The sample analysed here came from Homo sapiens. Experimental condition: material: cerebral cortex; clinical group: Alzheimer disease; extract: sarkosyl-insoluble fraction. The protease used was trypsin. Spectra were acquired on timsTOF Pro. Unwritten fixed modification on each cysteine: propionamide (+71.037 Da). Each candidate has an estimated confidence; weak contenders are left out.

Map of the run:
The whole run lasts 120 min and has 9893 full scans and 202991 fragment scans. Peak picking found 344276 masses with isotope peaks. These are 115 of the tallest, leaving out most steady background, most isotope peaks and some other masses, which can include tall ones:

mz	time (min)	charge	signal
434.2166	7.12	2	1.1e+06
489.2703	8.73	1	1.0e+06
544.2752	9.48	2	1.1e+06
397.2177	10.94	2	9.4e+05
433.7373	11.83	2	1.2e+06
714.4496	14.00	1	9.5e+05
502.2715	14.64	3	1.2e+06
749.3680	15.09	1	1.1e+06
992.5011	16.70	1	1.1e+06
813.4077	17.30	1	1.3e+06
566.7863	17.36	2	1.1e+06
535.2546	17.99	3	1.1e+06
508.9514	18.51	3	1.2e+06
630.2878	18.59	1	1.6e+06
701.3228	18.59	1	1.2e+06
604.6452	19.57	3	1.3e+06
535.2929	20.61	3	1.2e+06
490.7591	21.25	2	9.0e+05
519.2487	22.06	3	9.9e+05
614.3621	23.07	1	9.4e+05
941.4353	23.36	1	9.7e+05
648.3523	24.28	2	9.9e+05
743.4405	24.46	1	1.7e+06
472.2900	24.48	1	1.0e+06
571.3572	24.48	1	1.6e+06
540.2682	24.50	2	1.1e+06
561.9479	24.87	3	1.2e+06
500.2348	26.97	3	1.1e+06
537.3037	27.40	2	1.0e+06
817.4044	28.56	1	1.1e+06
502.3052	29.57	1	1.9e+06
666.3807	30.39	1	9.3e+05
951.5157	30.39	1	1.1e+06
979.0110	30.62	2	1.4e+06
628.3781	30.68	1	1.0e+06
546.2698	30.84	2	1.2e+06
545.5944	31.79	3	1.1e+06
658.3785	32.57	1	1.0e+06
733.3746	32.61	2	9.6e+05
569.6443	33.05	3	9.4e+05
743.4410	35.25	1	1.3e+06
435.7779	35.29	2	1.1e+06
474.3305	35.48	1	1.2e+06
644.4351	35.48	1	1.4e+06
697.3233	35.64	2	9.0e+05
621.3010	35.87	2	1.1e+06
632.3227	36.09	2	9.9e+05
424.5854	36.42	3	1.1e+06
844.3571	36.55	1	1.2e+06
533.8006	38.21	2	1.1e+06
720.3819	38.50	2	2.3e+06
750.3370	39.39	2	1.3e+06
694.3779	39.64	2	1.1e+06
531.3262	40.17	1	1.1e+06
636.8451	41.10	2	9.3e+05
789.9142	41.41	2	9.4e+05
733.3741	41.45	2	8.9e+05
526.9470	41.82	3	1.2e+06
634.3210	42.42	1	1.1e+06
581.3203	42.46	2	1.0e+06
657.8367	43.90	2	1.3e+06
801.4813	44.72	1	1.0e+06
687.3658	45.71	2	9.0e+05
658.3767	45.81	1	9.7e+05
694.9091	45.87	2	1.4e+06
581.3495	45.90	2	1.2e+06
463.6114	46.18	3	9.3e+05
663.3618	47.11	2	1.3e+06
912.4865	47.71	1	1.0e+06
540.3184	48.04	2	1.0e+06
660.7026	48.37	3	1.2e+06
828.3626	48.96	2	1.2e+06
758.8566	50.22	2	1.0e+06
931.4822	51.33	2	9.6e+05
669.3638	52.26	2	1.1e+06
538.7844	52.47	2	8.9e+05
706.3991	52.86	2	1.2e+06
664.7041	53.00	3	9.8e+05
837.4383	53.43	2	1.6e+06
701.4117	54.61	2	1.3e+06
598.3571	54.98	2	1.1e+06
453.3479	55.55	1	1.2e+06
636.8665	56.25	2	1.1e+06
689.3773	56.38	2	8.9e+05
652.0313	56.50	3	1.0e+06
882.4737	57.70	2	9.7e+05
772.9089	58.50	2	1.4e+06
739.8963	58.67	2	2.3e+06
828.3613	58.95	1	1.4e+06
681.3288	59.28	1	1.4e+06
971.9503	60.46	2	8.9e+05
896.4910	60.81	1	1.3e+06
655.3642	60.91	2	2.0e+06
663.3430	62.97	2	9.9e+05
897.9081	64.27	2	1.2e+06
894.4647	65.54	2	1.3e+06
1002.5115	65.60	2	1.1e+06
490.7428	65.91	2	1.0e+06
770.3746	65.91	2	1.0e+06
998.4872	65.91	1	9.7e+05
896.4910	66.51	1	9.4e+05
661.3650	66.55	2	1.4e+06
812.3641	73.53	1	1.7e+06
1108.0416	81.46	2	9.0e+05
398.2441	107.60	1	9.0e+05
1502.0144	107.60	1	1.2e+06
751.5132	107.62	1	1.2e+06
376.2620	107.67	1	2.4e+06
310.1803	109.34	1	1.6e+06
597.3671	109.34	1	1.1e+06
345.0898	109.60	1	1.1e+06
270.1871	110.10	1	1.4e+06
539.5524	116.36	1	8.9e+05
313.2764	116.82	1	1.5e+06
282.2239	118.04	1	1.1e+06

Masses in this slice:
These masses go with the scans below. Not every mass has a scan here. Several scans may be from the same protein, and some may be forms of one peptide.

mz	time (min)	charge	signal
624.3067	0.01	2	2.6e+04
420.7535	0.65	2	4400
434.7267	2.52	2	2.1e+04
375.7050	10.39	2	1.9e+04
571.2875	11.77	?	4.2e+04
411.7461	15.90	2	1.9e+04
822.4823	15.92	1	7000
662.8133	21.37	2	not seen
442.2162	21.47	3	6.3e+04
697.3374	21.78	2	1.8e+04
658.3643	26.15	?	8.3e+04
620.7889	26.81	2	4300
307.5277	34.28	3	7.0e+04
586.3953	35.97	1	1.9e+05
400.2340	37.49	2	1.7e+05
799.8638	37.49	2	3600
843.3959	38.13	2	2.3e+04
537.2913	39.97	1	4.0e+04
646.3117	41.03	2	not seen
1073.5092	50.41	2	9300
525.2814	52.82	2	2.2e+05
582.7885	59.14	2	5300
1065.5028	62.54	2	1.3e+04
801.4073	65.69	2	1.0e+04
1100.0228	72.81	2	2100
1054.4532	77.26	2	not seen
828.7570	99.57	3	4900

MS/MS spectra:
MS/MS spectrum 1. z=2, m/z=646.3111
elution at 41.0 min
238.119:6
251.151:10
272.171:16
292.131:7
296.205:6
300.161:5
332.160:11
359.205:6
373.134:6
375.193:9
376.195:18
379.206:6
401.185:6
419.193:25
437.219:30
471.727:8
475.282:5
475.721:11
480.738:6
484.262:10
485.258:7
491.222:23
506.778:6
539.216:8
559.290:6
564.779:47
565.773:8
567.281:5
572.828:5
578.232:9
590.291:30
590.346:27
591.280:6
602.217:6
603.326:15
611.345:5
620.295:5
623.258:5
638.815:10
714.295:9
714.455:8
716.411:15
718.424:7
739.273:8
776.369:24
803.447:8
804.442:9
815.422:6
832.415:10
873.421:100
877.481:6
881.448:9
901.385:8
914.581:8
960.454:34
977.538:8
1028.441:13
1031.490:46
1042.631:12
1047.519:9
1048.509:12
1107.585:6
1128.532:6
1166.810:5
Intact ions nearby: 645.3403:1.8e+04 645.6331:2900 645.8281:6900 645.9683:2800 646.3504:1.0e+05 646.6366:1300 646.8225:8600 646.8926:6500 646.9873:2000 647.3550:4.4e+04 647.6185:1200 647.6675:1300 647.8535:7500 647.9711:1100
Candidate: YPASPWVDNSR (99%)
Source protein: Voltage-dependent calcium channel subunit alpha-2/delta-1 (CACNA2D1, P54289)
Interpreted peaks: 376.195 [y3] | 491.222 [y4] | 590.291 [y5] | 776.369 [y6] | 873.421 [y7] | 437.219 [y7++] | 960.454 [y8] | 1031.490 [y9] | 1128.532 [y10] | 564.779 [y10++] | 332.160 [b3] | 419.193 [b4] | 471.727 [y8-H2O++] | 401.185 [b4-H2O]

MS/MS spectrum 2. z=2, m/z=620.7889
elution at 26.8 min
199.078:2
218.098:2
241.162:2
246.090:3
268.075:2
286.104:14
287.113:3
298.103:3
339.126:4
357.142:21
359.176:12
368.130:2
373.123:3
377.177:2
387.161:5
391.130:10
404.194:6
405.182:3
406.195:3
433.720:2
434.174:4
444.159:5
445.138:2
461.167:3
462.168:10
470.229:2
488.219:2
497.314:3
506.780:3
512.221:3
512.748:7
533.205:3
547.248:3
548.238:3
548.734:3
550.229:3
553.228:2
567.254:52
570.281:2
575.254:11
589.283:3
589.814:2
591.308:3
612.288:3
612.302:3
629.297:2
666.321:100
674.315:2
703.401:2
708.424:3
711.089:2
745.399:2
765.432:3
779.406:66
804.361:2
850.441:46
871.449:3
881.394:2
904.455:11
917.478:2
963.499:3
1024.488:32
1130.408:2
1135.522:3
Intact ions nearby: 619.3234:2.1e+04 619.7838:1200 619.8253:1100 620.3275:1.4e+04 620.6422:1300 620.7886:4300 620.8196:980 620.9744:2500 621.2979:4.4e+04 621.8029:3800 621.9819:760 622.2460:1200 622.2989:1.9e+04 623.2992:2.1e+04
Candidate: SECAIVYNDR (99%)
Source protein: Dual specificity calcium/calmodulin-dependent 3',5'-cyclic nucleotide phosphodiesterase 1B (PDE1B, Q01064)
Interpreted peaks: 404.194 [y3] | 567.254 [y4] | 666.321 [y5] | 779.406 [y6] | 850.441 [y7] | 1024.488 [y8] | 512.748 [y8++] | 391.130 [b3] | 462.168 [b4] | 575.254 [b5] | 674.315 [b6] | 387.161 [y3-NH3] | 550.229 [y4-NH3] | 1135.522 [y9-H2O] | 373.123 [b3-H2O] | 444.159 [b4-H2O] | 434.174 [a4] | 218.098 [CA-CO internal] | 246.090 [CA internal] | 359.176 [CAI internal] | 488.219 [ECAI internal]

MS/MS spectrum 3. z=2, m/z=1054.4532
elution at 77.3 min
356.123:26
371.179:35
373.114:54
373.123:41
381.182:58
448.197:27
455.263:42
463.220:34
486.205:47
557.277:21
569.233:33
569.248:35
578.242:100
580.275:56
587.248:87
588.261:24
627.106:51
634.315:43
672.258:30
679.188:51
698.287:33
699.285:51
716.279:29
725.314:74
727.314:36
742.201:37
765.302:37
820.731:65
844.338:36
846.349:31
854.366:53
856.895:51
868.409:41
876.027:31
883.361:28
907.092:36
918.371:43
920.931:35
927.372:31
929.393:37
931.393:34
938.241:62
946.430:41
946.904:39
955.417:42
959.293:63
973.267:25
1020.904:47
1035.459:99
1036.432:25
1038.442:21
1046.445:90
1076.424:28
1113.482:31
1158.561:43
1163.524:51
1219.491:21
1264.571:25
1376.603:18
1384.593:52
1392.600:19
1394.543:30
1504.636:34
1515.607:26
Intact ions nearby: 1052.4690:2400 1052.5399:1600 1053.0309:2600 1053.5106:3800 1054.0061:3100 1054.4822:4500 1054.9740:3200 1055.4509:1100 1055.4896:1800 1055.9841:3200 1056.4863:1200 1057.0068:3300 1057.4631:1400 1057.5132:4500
Candidate: [Gln->pyro-Glu]-QSCITEQTQYFFDNDSK (99%)
Source protein: Voltage-dependent calcium channel subunit alpha-2/delta-1 (CACNA2D1, P54289)
Interpreted peaks: 463.220 [y4] | 578.242 [y5] | 725.314 [y6] | 1035.459 [y8] | 1264.571 [y10] | 1392.600 [y11] | 868.409 [y14++] | 955.417 [y15++] | 373.114 [b3] | 486.205 [b4] | 587.248 [b5] | 716.279 [b6] | 844.338 [b7] | 854.366 [y7-H2O] | 1504.636 [y12-NH3] | 946.430 [y15-H2O++] | 946.904 [y15-NH3++] | 569.233 [b5-H2O] | 698.287 [b6-H2O] | 927.372 [b8-H2O] | 1219.491 [b10-NH3]

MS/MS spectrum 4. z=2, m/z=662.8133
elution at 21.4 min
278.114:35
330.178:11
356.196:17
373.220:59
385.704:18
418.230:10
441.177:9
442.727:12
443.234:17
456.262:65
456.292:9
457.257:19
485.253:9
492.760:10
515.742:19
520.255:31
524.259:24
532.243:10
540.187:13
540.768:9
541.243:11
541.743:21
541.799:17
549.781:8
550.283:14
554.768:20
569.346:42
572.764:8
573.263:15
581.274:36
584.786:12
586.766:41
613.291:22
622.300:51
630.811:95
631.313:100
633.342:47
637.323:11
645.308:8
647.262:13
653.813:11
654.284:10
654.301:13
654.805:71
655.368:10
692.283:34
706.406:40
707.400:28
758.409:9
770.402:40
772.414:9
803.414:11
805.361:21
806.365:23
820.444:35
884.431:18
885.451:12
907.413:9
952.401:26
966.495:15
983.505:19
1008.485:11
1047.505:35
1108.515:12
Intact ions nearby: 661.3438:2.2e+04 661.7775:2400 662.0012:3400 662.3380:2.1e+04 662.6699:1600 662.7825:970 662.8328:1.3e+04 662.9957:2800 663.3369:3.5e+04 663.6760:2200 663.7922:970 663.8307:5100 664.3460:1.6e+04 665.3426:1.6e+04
Candidate: YNYNHLM[Oxidation]PTR (99%)
Source protein: Large ribosomal subunit protein eL27 (RPL27, P61353)
Interpreted peaks: 373.220 [y3] | 520.255 [y4] | 633.342 [y5] | 770.402 [y6] | 385.704 [y6++] | 884.431 [y7] | 442.727 [y7++] | 1047.505 [y8] | 524.259 [y8++] | 581.274 [y9++] | 278.114 [b2] | 441.177 [b3] | 692.283 [b5] | 805.361 [b6] | 952.401 [b7] | 356.196 [y3-NH3] | 569.346 [y5-CH4SO] | 706.406 [y6-CH4SO] | 820.444 [y7-CH4SO] | 983.505 [y8-CH4SO] | 515.742 [y8-NH3++] | 572.764 [y9-NH3++] | 630.811 [precursor-CH4SO++] | 653.813 [precursor-H2O++] | 654.301 [precursor-NH3++] | 631.313 [precursor-CH4SO++ 13C]

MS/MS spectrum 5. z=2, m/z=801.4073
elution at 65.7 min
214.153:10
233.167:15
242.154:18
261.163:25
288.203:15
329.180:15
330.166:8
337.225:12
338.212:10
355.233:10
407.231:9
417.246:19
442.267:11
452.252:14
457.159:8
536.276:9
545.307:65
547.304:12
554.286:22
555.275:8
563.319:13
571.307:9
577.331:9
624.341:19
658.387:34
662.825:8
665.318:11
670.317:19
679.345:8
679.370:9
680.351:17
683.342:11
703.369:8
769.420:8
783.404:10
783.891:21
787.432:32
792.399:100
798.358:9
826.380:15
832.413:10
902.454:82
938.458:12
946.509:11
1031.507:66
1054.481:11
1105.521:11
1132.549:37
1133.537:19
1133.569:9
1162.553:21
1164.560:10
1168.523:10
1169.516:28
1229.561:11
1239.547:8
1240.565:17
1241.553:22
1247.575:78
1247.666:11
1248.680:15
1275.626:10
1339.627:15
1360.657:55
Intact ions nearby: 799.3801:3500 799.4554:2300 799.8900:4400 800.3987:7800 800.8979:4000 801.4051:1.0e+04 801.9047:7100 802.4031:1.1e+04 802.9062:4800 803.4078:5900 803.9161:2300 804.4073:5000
Candidate: QILDTEDELQELR (99%)
Source protein: Dual specificity calcium/calmodulin-dependent 3',5'-cyclic nucleotide phosphodiesterase 1B (PDE1B, Q01064)
Interpreted peaks: 288.203 [y2] | 417.246 [y3] | 545.307 [y4] | 658.387 [y5] | 787.432 [y6] | 902.454 [y7] | 1031.507 [y8] | 1132.549 [y9] | 1247.575 [y10] | 1360.657 [y11] | 242.154 [b2] | 355.233 [b3] | 571.307 [b5] | 769.420 [y6-H2O] | 1229.561 [y10-H2O] | 337.225 [b3-H2O] | 338.212 [b3-NH3] | 452.252 [b4-H2O] | 554.286 [b5-NH3] | 798.358 [b7-NH3] | 1168.523 [b10-NH3] | 214.153 [a2] | 792.399 [precursor-H2O++] | 330.166 [LDT internal]

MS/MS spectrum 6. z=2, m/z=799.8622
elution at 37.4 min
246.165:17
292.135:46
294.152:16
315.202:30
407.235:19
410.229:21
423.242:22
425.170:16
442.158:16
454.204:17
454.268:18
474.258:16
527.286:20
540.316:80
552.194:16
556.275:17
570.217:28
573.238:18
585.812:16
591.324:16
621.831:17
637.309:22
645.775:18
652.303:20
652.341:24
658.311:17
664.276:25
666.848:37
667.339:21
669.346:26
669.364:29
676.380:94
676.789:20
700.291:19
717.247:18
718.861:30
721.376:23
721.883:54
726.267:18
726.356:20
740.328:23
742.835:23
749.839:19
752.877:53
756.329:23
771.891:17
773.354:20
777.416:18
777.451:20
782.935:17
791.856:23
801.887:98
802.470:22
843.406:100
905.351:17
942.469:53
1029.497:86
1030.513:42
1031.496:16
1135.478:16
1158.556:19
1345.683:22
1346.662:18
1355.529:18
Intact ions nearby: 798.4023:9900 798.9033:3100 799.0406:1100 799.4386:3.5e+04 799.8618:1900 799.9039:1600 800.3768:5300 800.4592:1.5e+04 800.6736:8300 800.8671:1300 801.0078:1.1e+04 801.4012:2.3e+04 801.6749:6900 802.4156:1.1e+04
Candidate: YDYQSVCEPGAAPK (99%)
Source protein: Voltage-dependent calcium channel subunit alpha-2/delta-1 (CACNA2D1, P54289)
Interpreted peaks: 315.202 [y3] | 540.316 [y6] | 669.364 [y7] | 843.406 [y8] | 942.469 [y9] | 1029.497 [y10] | 442.158 [b3] | 570.217 [b4] | 756.329 [b6] | 652.341 [y7-NH3] | 652.303 [y12-NH3++]

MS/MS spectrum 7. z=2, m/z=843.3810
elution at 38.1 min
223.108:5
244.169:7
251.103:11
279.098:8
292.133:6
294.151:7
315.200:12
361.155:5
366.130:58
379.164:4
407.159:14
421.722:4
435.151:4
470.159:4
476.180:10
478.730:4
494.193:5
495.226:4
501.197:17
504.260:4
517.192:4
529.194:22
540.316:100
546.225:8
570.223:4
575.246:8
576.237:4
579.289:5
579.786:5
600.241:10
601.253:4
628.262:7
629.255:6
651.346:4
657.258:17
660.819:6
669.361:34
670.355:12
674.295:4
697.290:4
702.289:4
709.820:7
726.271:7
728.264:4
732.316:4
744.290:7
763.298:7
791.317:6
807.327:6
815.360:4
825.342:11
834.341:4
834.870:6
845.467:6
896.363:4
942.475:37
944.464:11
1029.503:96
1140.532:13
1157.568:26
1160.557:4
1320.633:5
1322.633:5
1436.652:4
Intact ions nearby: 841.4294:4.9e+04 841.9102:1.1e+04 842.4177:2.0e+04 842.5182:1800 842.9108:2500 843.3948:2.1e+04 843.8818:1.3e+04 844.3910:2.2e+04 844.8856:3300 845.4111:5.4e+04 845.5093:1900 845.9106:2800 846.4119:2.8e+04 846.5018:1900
Against scan 6, the neutral mass is about 87.04 Da heavier. Shared peaks include scan 6's y3, y6, y7, y9 and y10. Moved by the same mass: scan 6's b3 to 529.194 (b4 here), b4 to 657.258 (b5 here).
Candidate: SYDYQSVCEPGAAPK (99%)
Source protein: Voltage-dependent calcium channel subunit alpha-2/delta-1 (CACNA2D1, P54289)
Interpreted peaks: 244.169 [y2] | 315.200 [y3] | 540.316 [y6] | 669.361 [y7] | 942.475 [y9] | 1029.503 [y10] | 1157.568 [y11] | 579.289 [y11++] | 1320.633 [y12] | 660.819 [y12++] | 251.103 [b2] | 366.130 [b3] | 529.194 [b4] | 657.258 [b5] | 744.290 [b6] | 651.346 [y7-H2O] | 1140.532 [y11-NH3] | 709.820 [y13-NH3++] | 726.271 [b6-H2O] | 825.342 [b7-H2O] | 223.108 [a2] | 501.197 [a4] | 629.255 [a5] | 834.870 [precursor-NH3++] | 279.098 [YD internal] | 292.133 [YQ internal] | 361.155 [SVC internal] | 379.164 [YQS internal] | 407.159 [DYQ internal] | 494.193 [DYQS internal] | 570.223 [YDYQ internal] | 579.786 [y11++ 13C]

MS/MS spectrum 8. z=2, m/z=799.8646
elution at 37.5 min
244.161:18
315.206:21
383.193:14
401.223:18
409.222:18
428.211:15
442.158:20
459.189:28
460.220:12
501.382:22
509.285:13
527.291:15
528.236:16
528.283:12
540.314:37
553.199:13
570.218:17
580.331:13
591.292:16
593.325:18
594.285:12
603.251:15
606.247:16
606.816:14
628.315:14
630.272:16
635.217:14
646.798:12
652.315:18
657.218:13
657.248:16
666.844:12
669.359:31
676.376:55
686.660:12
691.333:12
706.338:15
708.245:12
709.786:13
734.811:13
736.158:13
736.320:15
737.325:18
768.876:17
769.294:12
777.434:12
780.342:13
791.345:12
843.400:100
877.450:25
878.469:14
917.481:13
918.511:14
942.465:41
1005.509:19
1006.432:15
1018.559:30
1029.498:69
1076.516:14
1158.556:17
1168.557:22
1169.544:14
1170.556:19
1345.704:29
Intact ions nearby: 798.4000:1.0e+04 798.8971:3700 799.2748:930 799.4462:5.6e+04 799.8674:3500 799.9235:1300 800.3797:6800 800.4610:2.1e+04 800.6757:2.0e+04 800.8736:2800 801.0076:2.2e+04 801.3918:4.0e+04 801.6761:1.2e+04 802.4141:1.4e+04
Same precursor as scan 6 and at about the same time. The peaks in common include that scan's b3, b4, y3, y6, y7, y8, y9 and y10.
Candidate: YDYQSVCEPGAAPK (99%)
Source protein: Voltage-dependent calcium channel subunit alpha-2/delta-1 (CACNA2D1, P54289)
Interpreted peaks: 244.161 [y2] | 315.206 [y3] | 540.314 [y6] | 669.359 [y7] | 843.400 [y8] | 942.465 [y9] | 1029.498 [y10] | 442.158 [b3] | 570.218 [b4] | 657.248 [b5] | 791.345 [precursor-NH3++]

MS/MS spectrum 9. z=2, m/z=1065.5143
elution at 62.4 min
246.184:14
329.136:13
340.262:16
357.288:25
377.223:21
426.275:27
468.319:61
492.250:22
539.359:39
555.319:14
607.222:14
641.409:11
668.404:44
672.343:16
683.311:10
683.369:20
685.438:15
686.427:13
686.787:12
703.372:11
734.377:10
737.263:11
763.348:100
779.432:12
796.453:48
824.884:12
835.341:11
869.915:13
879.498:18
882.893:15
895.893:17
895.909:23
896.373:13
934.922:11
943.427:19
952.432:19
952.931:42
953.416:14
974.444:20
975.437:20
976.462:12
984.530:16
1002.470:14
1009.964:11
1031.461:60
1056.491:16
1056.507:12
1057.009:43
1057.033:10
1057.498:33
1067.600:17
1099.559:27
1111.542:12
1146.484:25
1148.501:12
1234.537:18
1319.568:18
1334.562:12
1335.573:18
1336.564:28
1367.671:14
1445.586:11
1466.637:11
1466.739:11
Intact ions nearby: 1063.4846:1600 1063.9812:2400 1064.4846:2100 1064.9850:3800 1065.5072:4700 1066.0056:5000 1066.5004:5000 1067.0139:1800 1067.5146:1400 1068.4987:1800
Candidate: LLIQAEQTSDGPNPCDMVK (99%)
Source protein: Voltage-dependent calcium channel subunit alpha-2/delta-1 (CACNA2D1, P54289)
Interpreted peaks: 246.184 [y2] | 377.223 [y3] | 492.250 [y4] | 763.348 [y6] | 974.444 [y8] | 1031.461 [y9] | 1146.484 [y10] | 1334.562 [y12] | 895.893 [y16++] | 952.432 [y17++] | 340.262 [b3] | 468.319 [b4] | 539.359 [b5] | 668.404 [b6] | 796.453 [b7] | 984.530 [b9] | 1099.559 [b10] | 1367.671 [b13] | 1445.586 [y13-NH3] | 943.427 [y17-H2O++] | 779.432 [b7-NH3] | 879.498 [b8-H2O] | 1056.507 [precursor-H2O++] | 1057.009 [precursor-NH3++] | 426.275 [LIQA internal] | 952.931 [y17++ 13C] | 1335.573 [y12 13C]

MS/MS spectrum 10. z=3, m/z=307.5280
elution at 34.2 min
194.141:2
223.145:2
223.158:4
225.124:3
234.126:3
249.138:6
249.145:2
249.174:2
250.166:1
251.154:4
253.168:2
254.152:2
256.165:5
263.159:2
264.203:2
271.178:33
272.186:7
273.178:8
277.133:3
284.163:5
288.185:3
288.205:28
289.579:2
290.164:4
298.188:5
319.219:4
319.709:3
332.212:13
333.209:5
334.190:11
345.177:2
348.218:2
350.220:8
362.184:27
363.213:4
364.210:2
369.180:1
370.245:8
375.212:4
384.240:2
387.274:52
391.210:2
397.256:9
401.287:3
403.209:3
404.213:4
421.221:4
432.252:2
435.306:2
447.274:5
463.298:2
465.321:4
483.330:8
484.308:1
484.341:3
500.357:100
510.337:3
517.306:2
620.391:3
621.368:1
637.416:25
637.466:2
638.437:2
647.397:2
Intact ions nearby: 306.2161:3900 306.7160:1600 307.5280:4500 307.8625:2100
Candidate: HT[Dehydrated]LLSLVR (25%); or HTLLS[Dehydrated]LVR (5%)
Positional isomers that this scan does not fully resolve.
Source protein: E3 ubiquitin-protein ligase UBR4 (UBR4, Q5T4S7), if the peptide is right
Interpreted peaks for the first candidate: 387.274 [y3] | 194.141 [y3++] | 334.190 [b3] | 447.274 [b4] | 647.397 [b6] | 370.245 [y3-NH3]

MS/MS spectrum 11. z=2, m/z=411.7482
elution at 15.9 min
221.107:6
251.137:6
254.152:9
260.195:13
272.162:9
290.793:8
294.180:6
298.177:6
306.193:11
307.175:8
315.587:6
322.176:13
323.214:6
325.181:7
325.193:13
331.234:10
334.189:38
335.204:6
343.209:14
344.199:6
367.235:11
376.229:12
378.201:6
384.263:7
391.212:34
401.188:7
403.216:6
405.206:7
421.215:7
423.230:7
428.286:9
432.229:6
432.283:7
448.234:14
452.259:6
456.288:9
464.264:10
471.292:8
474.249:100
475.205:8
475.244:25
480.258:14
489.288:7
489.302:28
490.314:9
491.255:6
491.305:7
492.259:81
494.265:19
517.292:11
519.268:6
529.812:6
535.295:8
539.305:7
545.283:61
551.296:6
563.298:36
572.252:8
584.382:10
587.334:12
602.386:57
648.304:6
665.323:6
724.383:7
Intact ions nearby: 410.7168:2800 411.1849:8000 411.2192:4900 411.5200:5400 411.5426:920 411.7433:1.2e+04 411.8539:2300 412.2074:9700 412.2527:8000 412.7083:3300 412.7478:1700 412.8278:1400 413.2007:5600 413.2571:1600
Candidate: HT[Dehydrated]LTQIK (85%)
Source protein: T-complex protein 1 subunit zeta (CCT6A, P40227)
Interpreted peaks: 260.195 [y2] | 489.302 [y4] | 602.386 [y5] | 343.209 [y6++] | 221.107 [b2] | 334.189 [b3] | 563.298 [b5] | 471.292 [y4-H2O] | 584.382 [y5-H2O] | 545.283 [b5-H2O] | 306.193 [a3] | 535.295 [a5] | 298.177 [T[Dehydrated]LT internal]

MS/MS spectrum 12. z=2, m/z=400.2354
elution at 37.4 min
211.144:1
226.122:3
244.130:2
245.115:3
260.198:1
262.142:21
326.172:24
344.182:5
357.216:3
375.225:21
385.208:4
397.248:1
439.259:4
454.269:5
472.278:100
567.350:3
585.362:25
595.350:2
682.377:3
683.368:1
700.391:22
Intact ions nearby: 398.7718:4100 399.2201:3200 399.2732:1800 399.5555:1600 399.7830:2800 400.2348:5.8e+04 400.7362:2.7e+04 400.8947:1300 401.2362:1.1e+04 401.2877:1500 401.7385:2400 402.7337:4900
Candidate: VDIPLDK (99%)
Source protein: Large ribosomal subunit protein eL27 (RPL27, P61353)
Interpreted peaks: 262.142 [y2] | 375.225 [y3] | 472.278 [y4] | 585.362 [y5] | 700.391 [y6] | 244.130 [y2-H2O] | 245.115 [y2-NH3] | 357.216 [y3-H2O] | 454.269 [y4-H2O] | 567.350 [y5-H2O] | 682.377 [y6-H2O] | 683.368 [y6-NH3] | 211.144 [IP internal] | 326.172 [DIP internal] | 439.259 [DIPL internal]

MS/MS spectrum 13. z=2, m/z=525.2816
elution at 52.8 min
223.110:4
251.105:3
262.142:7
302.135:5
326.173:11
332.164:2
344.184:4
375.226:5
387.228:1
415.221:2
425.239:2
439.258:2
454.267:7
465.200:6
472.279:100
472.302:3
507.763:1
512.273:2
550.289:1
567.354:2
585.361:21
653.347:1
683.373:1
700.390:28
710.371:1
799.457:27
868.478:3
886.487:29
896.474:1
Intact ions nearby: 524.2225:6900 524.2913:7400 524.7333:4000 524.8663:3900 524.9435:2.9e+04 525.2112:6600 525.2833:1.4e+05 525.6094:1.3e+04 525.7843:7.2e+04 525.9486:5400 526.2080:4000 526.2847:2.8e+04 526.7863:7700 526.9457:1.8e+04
Compared with scan 12, this peptide measures about 250.09 Da heavier. Shared peaks include that scan's y2, y3, y4, y5 and y6.
Candidate: YSVDIPLDK (99%)
Source protein: Large ribosomal subunit protein eL27 (RPL27, P61353)
Interpreted peaks: 262.142 [y2] | 375.226 [y3] | 472.279 [y4] | 585.361 [y5] | 700.390 [y6] | 799.457 [y7] | 886.487 [y8] | 251.105 [b2] | 465.200 [b4] | 454.267 [y4-H2O] | 567.354 [y5-H2O] | 683.373 [y6-NH3] | 868.478 [y8-H2O] | 332.164 [b3-H2O] | 223.110 [a2] | 302.135 [SVD internal] | 326.173 [DIP internal] | 415.221 [SVDI internal] | 425.239 [VDIP internal] | 439.258 [DIPL internal]

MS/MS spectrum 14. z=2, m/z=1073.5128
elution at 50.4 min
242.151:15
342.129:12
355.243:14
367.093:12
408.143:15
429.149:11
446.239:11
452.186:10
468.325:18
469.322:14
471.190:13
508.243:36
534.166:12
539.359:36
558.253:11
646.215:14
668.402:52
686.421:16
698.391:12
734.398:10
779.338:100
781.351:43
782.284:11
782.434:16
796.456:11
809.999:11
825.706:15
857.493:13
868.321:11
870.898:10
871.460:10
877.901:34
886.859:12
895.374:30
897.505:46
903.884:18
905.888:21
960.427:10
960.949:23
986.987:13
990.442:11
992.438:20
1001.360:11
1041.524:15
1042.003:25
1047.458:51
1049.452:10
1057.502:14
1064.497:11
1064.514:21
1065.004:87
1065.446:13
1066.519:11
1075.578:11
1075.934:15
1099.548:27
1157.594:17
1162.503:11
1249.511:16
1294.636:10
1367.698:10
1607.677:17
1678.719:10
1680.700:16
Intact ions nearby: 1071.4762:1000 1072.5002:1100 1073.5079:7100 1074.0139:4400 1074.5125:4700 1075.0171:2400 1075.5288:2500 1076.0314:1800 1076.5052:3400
Compared with scan 9, the neutral mass is about 16.00 Da heavier. Recurring here: that scan's b4, b5, b6, b7, b10 and b13. Shifted by that mass: scan 9's y4 to 508.243, y6 to 779.338, y8 to 990.442, y9 to 1047.458, y10 to 1162.503.
Candidate: LLIQAEQTSDGPNPCDM[Oxidation]VK (99%)
Source protein: Voltage-dependent calcium channel subunit alpha-2/delta-1 (CACNA2D1, P54289)
Interpreted peaks: 508.243 [y4] | 779.338 [y6] | 990.442 [y8] | 1047.458 [y9] | 1162.503 [y10] | 1249.511 [y11] | 1607.677 [y14] | 1678.719 [y15] | 903.884 [y16++] | 960.427 [y17++] | 468.325 [b4] | 539.359 [b5] | 668.402 [b6] | 796.456 [b7] | 897.505 [b8] | 1099.548 [b10] | 1367.698 [b13] | 895.374 [y16-NH3++] | 1064.514 [precursor-H2O++] | 1065.004 [precursor-NH3++] | 242.151 [IQ internal] | 534.166 [PCDM[Oxidation] internal]

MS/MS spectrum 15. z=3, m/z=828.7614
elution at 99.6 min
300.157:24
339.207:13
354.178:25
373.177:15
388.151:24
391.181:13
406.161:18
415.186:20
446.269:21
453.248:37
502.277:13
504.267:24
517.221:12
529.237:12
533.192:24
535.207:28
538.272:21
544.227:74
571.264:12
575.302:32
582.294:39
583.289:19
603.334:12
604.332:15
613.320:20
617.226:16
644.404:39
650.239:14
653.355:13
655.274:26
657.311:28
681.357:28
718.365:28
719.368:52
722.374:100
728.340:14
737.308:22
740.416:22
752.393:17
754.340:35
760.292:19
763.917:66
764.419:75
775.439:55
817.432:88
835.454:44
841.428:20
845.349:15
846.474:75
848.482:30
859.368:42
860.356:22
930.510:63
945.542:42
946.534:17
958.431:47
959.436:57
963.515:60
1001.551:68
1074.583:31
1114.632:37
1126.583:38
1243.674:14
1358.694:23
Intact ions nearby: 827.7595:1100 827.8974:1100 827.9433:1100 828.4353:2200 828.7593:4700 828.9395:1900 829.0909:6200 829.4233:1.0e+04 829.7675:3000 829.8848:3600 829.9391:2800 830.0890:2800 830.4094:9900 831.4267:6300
Candidate: NAIDDGCVVPGAGAVEVAMAEALIK (90%)
Source protein: T-complex protein 1 subunit zeta (CCT6A, P40227)
Interpreted peaks: 644.404 [y6] | 775.439 [y7] | 846.474 [y8] | 945.542 [y9] | 1074.583 [y10] | 763.917 [y16++] | 760.292 [b7] | 859.368 [b8] | 958.431 [b9] | 300.157 [AID internal] | 354.178 [PGAGA internal] | 453.248 [PGAGAV internal] | 764.419 [y16++ 13C]

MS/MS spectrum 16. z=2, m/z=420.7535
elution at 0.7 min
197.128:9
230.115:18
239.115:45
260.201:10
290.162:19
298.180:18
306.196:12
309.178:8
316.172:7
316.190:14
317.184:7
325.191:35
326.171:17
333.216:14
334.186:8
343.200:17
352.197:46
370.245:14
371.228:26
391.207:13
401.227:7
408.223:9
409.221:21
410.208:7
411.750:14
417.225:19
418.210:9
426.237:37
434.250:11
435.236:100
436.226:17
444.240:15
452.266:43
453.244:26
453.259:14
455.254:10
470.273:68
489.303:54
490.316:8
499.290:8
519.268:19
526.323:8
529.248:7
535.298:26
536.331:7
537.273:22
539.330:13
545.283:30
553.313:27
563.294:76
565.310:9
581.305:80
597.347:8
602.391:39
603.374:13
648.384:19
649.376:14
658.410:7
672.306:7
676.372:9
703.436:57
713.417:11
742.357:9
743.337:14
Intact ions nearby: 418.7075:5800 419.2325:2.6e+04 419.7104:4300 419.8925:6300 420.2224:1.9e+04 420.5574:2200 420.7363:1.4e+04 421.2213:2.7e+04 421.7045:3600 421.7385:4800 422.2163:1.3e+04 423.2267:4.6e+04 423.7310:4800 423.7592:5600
Relative to scan 11, the neutral mass is about 18.01 Da heavier. The peaks in common include that scan's y2, y4 and y5. Shifted by that mass: that scan's b2 to 239.115, b3 to 352.197, b5 to 581.305.
Candidate: HTLTQIK (99%)
Source protein: T-complex protein 1 subunit zeta (CCT6A, P40227)
Interpreted peaks: 260.201 [y2] | 489.303 [y4] | 602.391 [y5] | 703.436 [y6] | 239.115 [b2] | 352.197 [b3] | 453.244 [b4] | 581.305 [b5] | 370.245 [y3-H2O] | 371.228 [y3-NH3] | 334.186 [b3-H2O] | 435.236 [b4-H2O] | 563.294 [b5-H2O] | 676.372 [b6-H2O] | 553.313 [a5] | 411.750 [precursor-H2O++] | 230.115 [TQ internal] | 316.190 [TLT internal] | 343.200 [LTQ internal]

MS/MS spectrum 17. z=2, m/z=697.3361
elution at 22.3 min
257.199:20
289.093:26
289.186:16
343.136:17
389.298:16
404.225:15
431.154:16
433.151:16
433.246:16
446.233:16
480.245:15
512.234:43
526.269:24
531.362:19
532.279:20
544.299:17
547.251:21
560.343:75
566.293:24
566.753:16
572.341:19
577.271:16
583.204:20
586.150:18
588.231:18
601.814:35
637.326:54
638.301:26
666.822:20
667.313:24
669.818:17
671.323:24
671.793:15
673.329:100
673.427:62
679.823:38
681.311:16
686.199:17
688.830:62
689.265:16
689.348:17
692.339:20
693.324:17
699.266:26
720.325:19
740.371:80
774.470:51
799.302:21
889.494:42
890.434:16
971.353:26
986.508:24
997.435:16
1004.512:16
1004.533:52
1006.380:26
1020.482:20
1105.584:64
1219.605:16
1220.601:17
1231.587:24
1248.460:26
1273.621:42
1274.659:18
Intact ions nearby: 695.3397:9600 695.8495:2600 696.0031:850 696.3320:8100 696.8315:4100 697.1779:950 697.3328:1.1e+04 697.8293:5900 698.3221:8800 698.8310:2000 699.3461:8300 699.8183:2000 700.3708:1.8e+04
Candidate: CNTDDTIGDLKK (99%)
Source protein: Ubiquitin-like protein 5 (UBL5, Q9BZL1)
Interpreted peaks: 560.343 [y5] | 673.427 [y6] | 774.470 [y7] | 889.494 [y8] | 1004.533 [y9] | 1105.584 [y10] | 1219.605 [y11] | 289.093 [b2] | 1006.380 [b9] | 257.199 [y2-H2O] | 986.508 [y9-H2O] | 688.830 [precursor-NH3++] | 1220.601 [y11 13C]

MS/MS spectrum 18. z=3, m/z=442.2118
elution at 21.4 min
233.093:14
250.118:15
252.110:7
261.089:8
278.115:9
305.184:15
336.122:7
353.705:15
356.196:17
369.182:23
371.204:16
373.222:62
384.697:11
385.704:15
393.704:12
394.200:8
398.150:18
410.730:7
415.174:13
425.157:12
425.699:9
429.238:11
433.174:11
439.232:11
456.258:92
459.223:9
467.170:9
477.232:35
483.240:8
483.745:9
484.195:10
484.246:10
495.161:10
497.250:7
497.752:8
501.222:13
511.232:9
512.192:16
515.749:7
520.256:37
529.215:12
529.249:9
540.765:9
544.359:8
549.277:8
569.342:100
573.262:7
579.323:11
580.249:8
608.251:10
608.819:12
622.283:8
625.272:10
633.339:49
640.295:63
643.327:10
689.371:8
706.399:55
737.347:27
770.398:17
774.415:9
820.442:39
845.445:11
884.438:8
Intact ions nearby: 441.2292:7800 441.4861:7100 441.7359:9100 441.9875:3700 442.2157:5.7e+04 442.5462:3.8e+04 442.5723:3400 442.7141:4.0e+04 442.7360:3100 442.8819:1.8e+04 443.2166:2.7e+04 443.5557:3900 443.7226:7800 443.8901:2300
Same neutral mass as scan 4, in a different charge state and at about the same time. The peaks in common include scan 4's b2, y3, y4, y5, y6, y6++ and y7.
Candidate: YNYNHLM[Oxidation]PTR (99%)
Source protein: Large ribosomal subunit protein eL27 (RPL27, P61353)
Interpreted peaks: 373.222 [y3] | 520.256 [y4] | 633.339 [y5] | 770.398 [y6] | 385.704 [y6++] | 884.438 [y7] | 278.115 [b2] | 356.196 [y3-NH3] | 456.258 [y4-CH4SO] | 569.342 [y5-CH4SO] | 706.399 [y6-CH4SO] | 353.705 [y6-CH4SO++] | 820.442 [y7-CH4SO] | 515.749 [y8-NH3++] | 261.089 [b2-NH3] | 250.118 [a2] | 415.174 [YNH internal] | 529.215 [NYNH internal]

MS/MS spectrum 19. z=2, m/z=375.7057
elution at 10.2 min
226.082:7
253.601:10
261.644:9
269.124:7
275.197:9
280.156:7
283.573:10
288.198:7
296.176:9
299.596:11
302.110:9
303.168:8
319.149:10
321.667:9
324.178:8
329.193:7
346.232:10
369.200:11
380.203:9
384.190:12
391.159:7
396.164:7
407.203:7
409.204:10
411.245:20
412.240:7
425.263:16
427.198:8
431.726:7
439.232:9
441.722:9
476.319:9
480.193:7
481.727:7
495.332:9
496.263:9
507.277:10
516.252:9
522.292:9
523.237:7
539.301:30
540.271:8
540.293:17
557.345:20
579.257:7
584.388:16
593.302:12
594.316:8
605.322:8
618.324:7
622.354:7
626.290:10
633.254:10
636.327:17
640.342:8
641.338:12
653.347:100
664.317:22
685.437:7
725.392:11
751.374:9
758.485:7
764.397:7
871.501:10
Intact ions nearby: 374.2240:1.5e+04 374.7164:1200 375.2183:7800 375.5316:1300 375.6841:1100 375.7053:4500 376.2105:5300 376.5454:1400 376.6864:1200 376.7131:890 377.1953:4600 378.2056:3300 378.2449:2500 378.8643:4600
Candidate: PNGGHIR (90%)
Source protein: E3 ubiquitin-protein ligase UBR4 (UBR4, Q5T4S7)
Interpreted peaks: 288.198 [y2] | 425.263 [y3] | 539.301 [y5] | 653.347 [y6] | 269.124 [b3] | 261.644 [y5-NH3++] | 636.327 [y6-NH3]

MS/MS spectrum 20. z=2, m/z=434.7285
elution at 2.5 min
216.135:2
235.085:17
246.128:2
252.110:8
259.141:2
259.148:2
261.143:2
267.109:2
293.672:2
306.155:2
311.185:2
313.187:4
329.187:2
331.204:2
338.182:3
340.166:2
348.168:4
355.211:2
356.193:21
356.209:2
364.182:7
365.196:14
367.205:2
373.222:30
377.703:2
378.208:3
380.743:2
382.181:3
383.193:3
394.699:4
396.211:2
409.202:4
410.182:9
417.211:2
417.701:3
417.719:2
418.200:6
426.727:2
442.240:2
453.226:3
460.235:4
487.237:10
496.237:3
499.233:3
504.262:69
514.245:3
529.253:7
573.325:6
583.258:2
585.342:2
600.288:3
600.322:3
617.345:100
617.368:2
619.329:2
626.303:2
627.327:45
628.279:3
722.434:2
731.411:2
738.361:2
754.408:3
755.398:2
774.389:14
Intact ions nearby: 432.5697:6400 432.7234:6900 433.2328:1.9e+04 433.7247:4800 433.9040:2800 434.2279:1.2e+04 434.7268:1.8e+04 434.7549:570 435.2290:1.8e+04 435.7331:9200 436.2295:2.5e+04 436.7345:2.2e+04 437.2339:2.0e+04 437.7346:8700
Candidate: NHLMPTR (95%)
Source protein: Large ribosomal subunit protein eL27 (RPL27, P61353)
Interpreted peaks: 373.222 [y3] | 504.262 [y4] | 617.345 [y5] | 754.408 [y6] | 377.703 [y6++] | 252.110 [b2] | 365.196 [b3] | 496.237 [b4] | 259.141 [y2-NH3] | 355.211 [y3-H2O] | 356.193 [y3-NH3] | 487.237 [y4-NH3] | 600.322 [y5-NH3] | 235.085 [b2-NH3] | 348.168 [b3-NH3]

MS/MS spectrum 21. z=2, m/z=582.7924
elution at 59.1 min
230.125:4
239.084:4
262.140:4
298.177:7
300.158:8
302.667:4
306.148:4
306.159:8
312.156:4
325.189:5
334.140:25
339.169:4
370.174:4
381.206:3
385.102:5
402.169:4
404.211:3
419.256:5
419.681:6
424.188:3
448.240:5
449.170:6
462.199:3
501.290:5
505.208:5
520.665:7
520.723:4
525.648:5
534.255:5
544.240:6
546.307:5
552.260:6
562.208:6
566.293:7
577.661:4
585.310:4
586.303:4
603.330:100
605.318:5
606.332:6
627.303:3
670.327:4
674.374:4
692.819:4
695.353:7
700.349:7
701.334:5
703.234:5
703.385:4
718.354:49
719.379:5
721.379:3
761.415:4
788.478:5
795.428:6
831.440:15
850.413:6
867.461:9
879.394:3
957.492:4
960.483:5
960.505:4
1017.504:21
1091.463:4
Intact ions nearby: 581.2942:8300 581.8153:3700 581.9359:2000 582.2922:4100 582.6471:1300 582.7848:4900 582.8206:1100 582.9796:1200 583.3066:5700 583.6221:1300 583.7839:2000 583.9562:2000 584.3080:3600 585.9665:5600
Candidate: FGEIDPSLMR (99%)
Source protein: Voltage-dependent calcium channel subunit alpha-2/delta-1 (CACNA2D1, P54289)
Interpreted peaks: 306.159 [y2] | 603.330 [y5] | 718.354 [y6] | 831.440 [y7] | 960.483 [y8] | 1017.504 [y9] | 334.140 [b3] | 586.303 [y5-NH3] | 700.349 [y6-H2O] | 701.334 [y6-NH3] | 544.240 [b5-H2O] | 306.148 [a3] | 298.177 [PSL internal] | 300.158 [GEI internal]

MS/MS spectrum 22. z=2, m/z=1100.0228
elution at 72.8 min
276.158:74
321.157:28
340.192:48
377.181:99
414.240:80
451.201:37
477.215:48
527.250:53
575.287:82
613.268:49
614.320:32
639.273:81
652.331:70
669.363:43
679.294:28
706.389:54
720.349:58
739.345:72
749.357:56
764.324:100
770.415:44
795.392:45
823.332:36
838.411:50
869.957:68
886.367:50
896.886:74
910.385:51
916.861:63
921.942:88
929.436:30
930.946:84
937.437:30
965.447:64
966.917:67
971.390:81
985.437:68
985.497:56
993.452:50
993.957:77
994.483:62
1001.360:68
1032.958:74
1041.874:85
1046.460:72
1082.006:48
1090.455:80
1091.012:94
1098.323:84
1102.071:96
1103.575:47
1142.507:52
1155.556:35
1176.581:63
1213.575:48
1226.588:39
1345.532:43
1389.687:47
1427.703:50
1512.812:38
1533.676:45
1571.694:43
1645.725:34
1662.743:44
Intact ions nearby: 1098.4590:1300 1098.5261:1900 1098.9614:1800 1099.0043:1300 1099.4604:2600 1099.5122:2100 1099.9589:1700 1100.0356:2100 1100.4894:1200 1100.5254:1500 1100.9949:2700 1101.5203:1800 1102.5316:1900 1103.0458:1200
Candidate: FM[Oxidation]KDTRPPFTNSGQPESSR isolated at M+1 (50%)
Source protein: NHS-like protein 1 (NHSL1, Q5SYE7), if the peptide is right
Interpreted peaks: 575.287 [y5] | 639.273 [b5] | 795.392 [b6] | 739.345 [b13-H2O++] | 1091.012 [precursor-NH3++]

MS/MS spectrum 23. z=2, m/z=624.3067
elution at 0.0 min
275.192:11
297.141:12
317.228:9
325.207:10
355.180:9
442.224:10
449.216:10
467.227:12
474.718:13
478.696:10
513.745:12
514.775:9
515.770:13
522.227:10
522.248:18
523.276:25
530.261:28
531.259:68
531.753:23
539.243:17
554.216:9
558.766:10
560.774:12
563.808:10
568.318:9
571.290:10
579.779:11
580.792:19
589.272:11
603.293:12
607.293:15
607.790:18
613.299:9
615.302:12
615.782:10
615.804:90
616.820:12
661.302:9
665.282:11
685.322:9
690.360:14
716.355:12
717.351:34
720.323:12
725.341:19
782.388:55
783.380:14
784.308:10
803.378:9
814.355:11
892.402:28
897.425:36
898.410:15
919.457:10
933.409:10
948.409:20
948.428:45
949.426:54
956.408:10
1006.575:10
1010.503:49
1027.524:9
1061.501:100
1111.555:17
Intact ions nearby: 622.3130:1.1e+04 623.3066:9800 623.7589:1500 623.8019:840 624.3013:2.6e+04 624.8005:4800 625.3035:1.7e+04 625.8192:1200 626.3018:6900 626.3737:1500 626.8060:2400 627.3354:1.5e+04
Candidate: SVLGCGHTSSTK (55%)
Source protein: E3 ubiquitin-protein ligase UBR4 (UBR4, Q5T4S7), if the peptide is right
Interpreted peaks: 523.276 [y5] | 717.351 [y7] | 948.428 [y9] | 474.718 [y9++] | 1061.501 [y10] | 580.792 [y11++] | 531.259 [b5] | 725.341 [b7] | 522.248 [y10-H2O++] | 615.302 [precursor-H2O++] | 615.804 [precursor-NH3++] | 949.426 [y9 13C]

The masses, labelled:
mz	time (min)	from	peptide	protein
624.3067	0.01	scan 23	SVLGCGHTSSTK (uncertain)	UBR4, if the peptide is right
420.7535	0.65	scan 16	HTLTQIK	CCT6A
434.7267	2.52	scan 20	NHLMPTR	RPL27
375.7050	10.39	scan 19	PNGGHIR	UBR4
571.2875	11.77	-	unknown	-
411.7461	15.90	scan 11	HT[Dehydrated]LTQIK	CCT6A
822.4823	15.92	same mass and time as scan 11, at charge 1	HT[Dehydrated]LTQIK	CCT6A
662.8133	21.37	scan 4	YNYNHLM[Oxidation]PTR	RPL27
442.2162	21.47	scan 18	YNYNHLM[Oxidation]PTR	RPL27
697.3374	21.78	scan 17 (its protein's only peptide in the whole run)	CNTDDTIGDLKK	UBL5 (rests on one peptide)
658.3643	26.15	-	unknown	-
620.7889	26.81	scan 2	SECAIVYNDR	PDE1B
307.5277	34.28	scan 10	HT[Dehydrated]LLSLVR (only a guess)	UBR4, if the peptide is right
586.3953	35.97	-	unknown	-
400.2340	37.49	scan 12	VDIPLDK	RPL27
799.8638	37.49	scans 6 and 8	YDYQSVCEPGAAPK	CACNA2D1
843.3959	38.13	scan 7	SYDYQSVCEPGAAPK	CACNA2D1
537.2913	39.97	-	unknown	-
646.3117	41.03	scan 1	YPASPWVDNSR	CACNA2D1
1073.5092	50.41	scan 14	LLIQAEQTSDGPNPCDM[Oxidation]VK	CACNA2D1
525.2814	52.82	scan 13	YSVDIPLDK	RPL27
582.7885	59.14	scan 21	FGEIDPSLMR	CACNA2D1
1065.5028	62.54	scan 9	LLIQAEQTSDGPNPCDMVK	CACNA2D1
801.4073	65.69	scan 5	QILDTEDELQELR	PDE1B
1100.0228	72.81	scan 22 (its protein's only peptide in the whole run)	FM[Oxidation]KDTRPPFTNSGQPESSR isolated at M+1 (uncertain)	NHSL1, if the peptide is right (rests on one peptide)
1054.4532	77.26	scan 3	[Gln->pyro-Glu]-QSCITEQTQYFFDNDSK	CACNA2D1
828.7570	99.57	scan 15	NAIDDGCVVPGAGAVEVAMAEALIK	CCT6A

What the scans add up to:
- Scans 1, 3, 6, 7, 8, 9, 14 and 21: 6 peptides of Voltage-dependent calcium channel subunit alpha-2/delta-1 (CACNA2D1, P54289). These scans cover residues 218-228, 875-884, 897-911, 972-988 and 1030-1048 of its 1103 residues.
- Scans 2 and 5: 2 peptides of Dual specificity calcium/calmodulin-dependent 3',5'-cyclic nucleotide phosphodiesterase 1B (PDE1B, Q01064). These scans cover residues 77-89 and 280-289 of its 536 residues.
- Scans 4, 12, 13, 18 and 20: 4 peptides of Large ribosomal subunit protein eL27 (RPL27, P61353). These scans cover residues 75-93 of its 136 residues.
- Scans 11, 15 and 16: 2 peptides of T-complex protein 1 subunit zeta (CCT6A, P40227). These scans cover residues 382-388 and 400-424 of its 531 residues.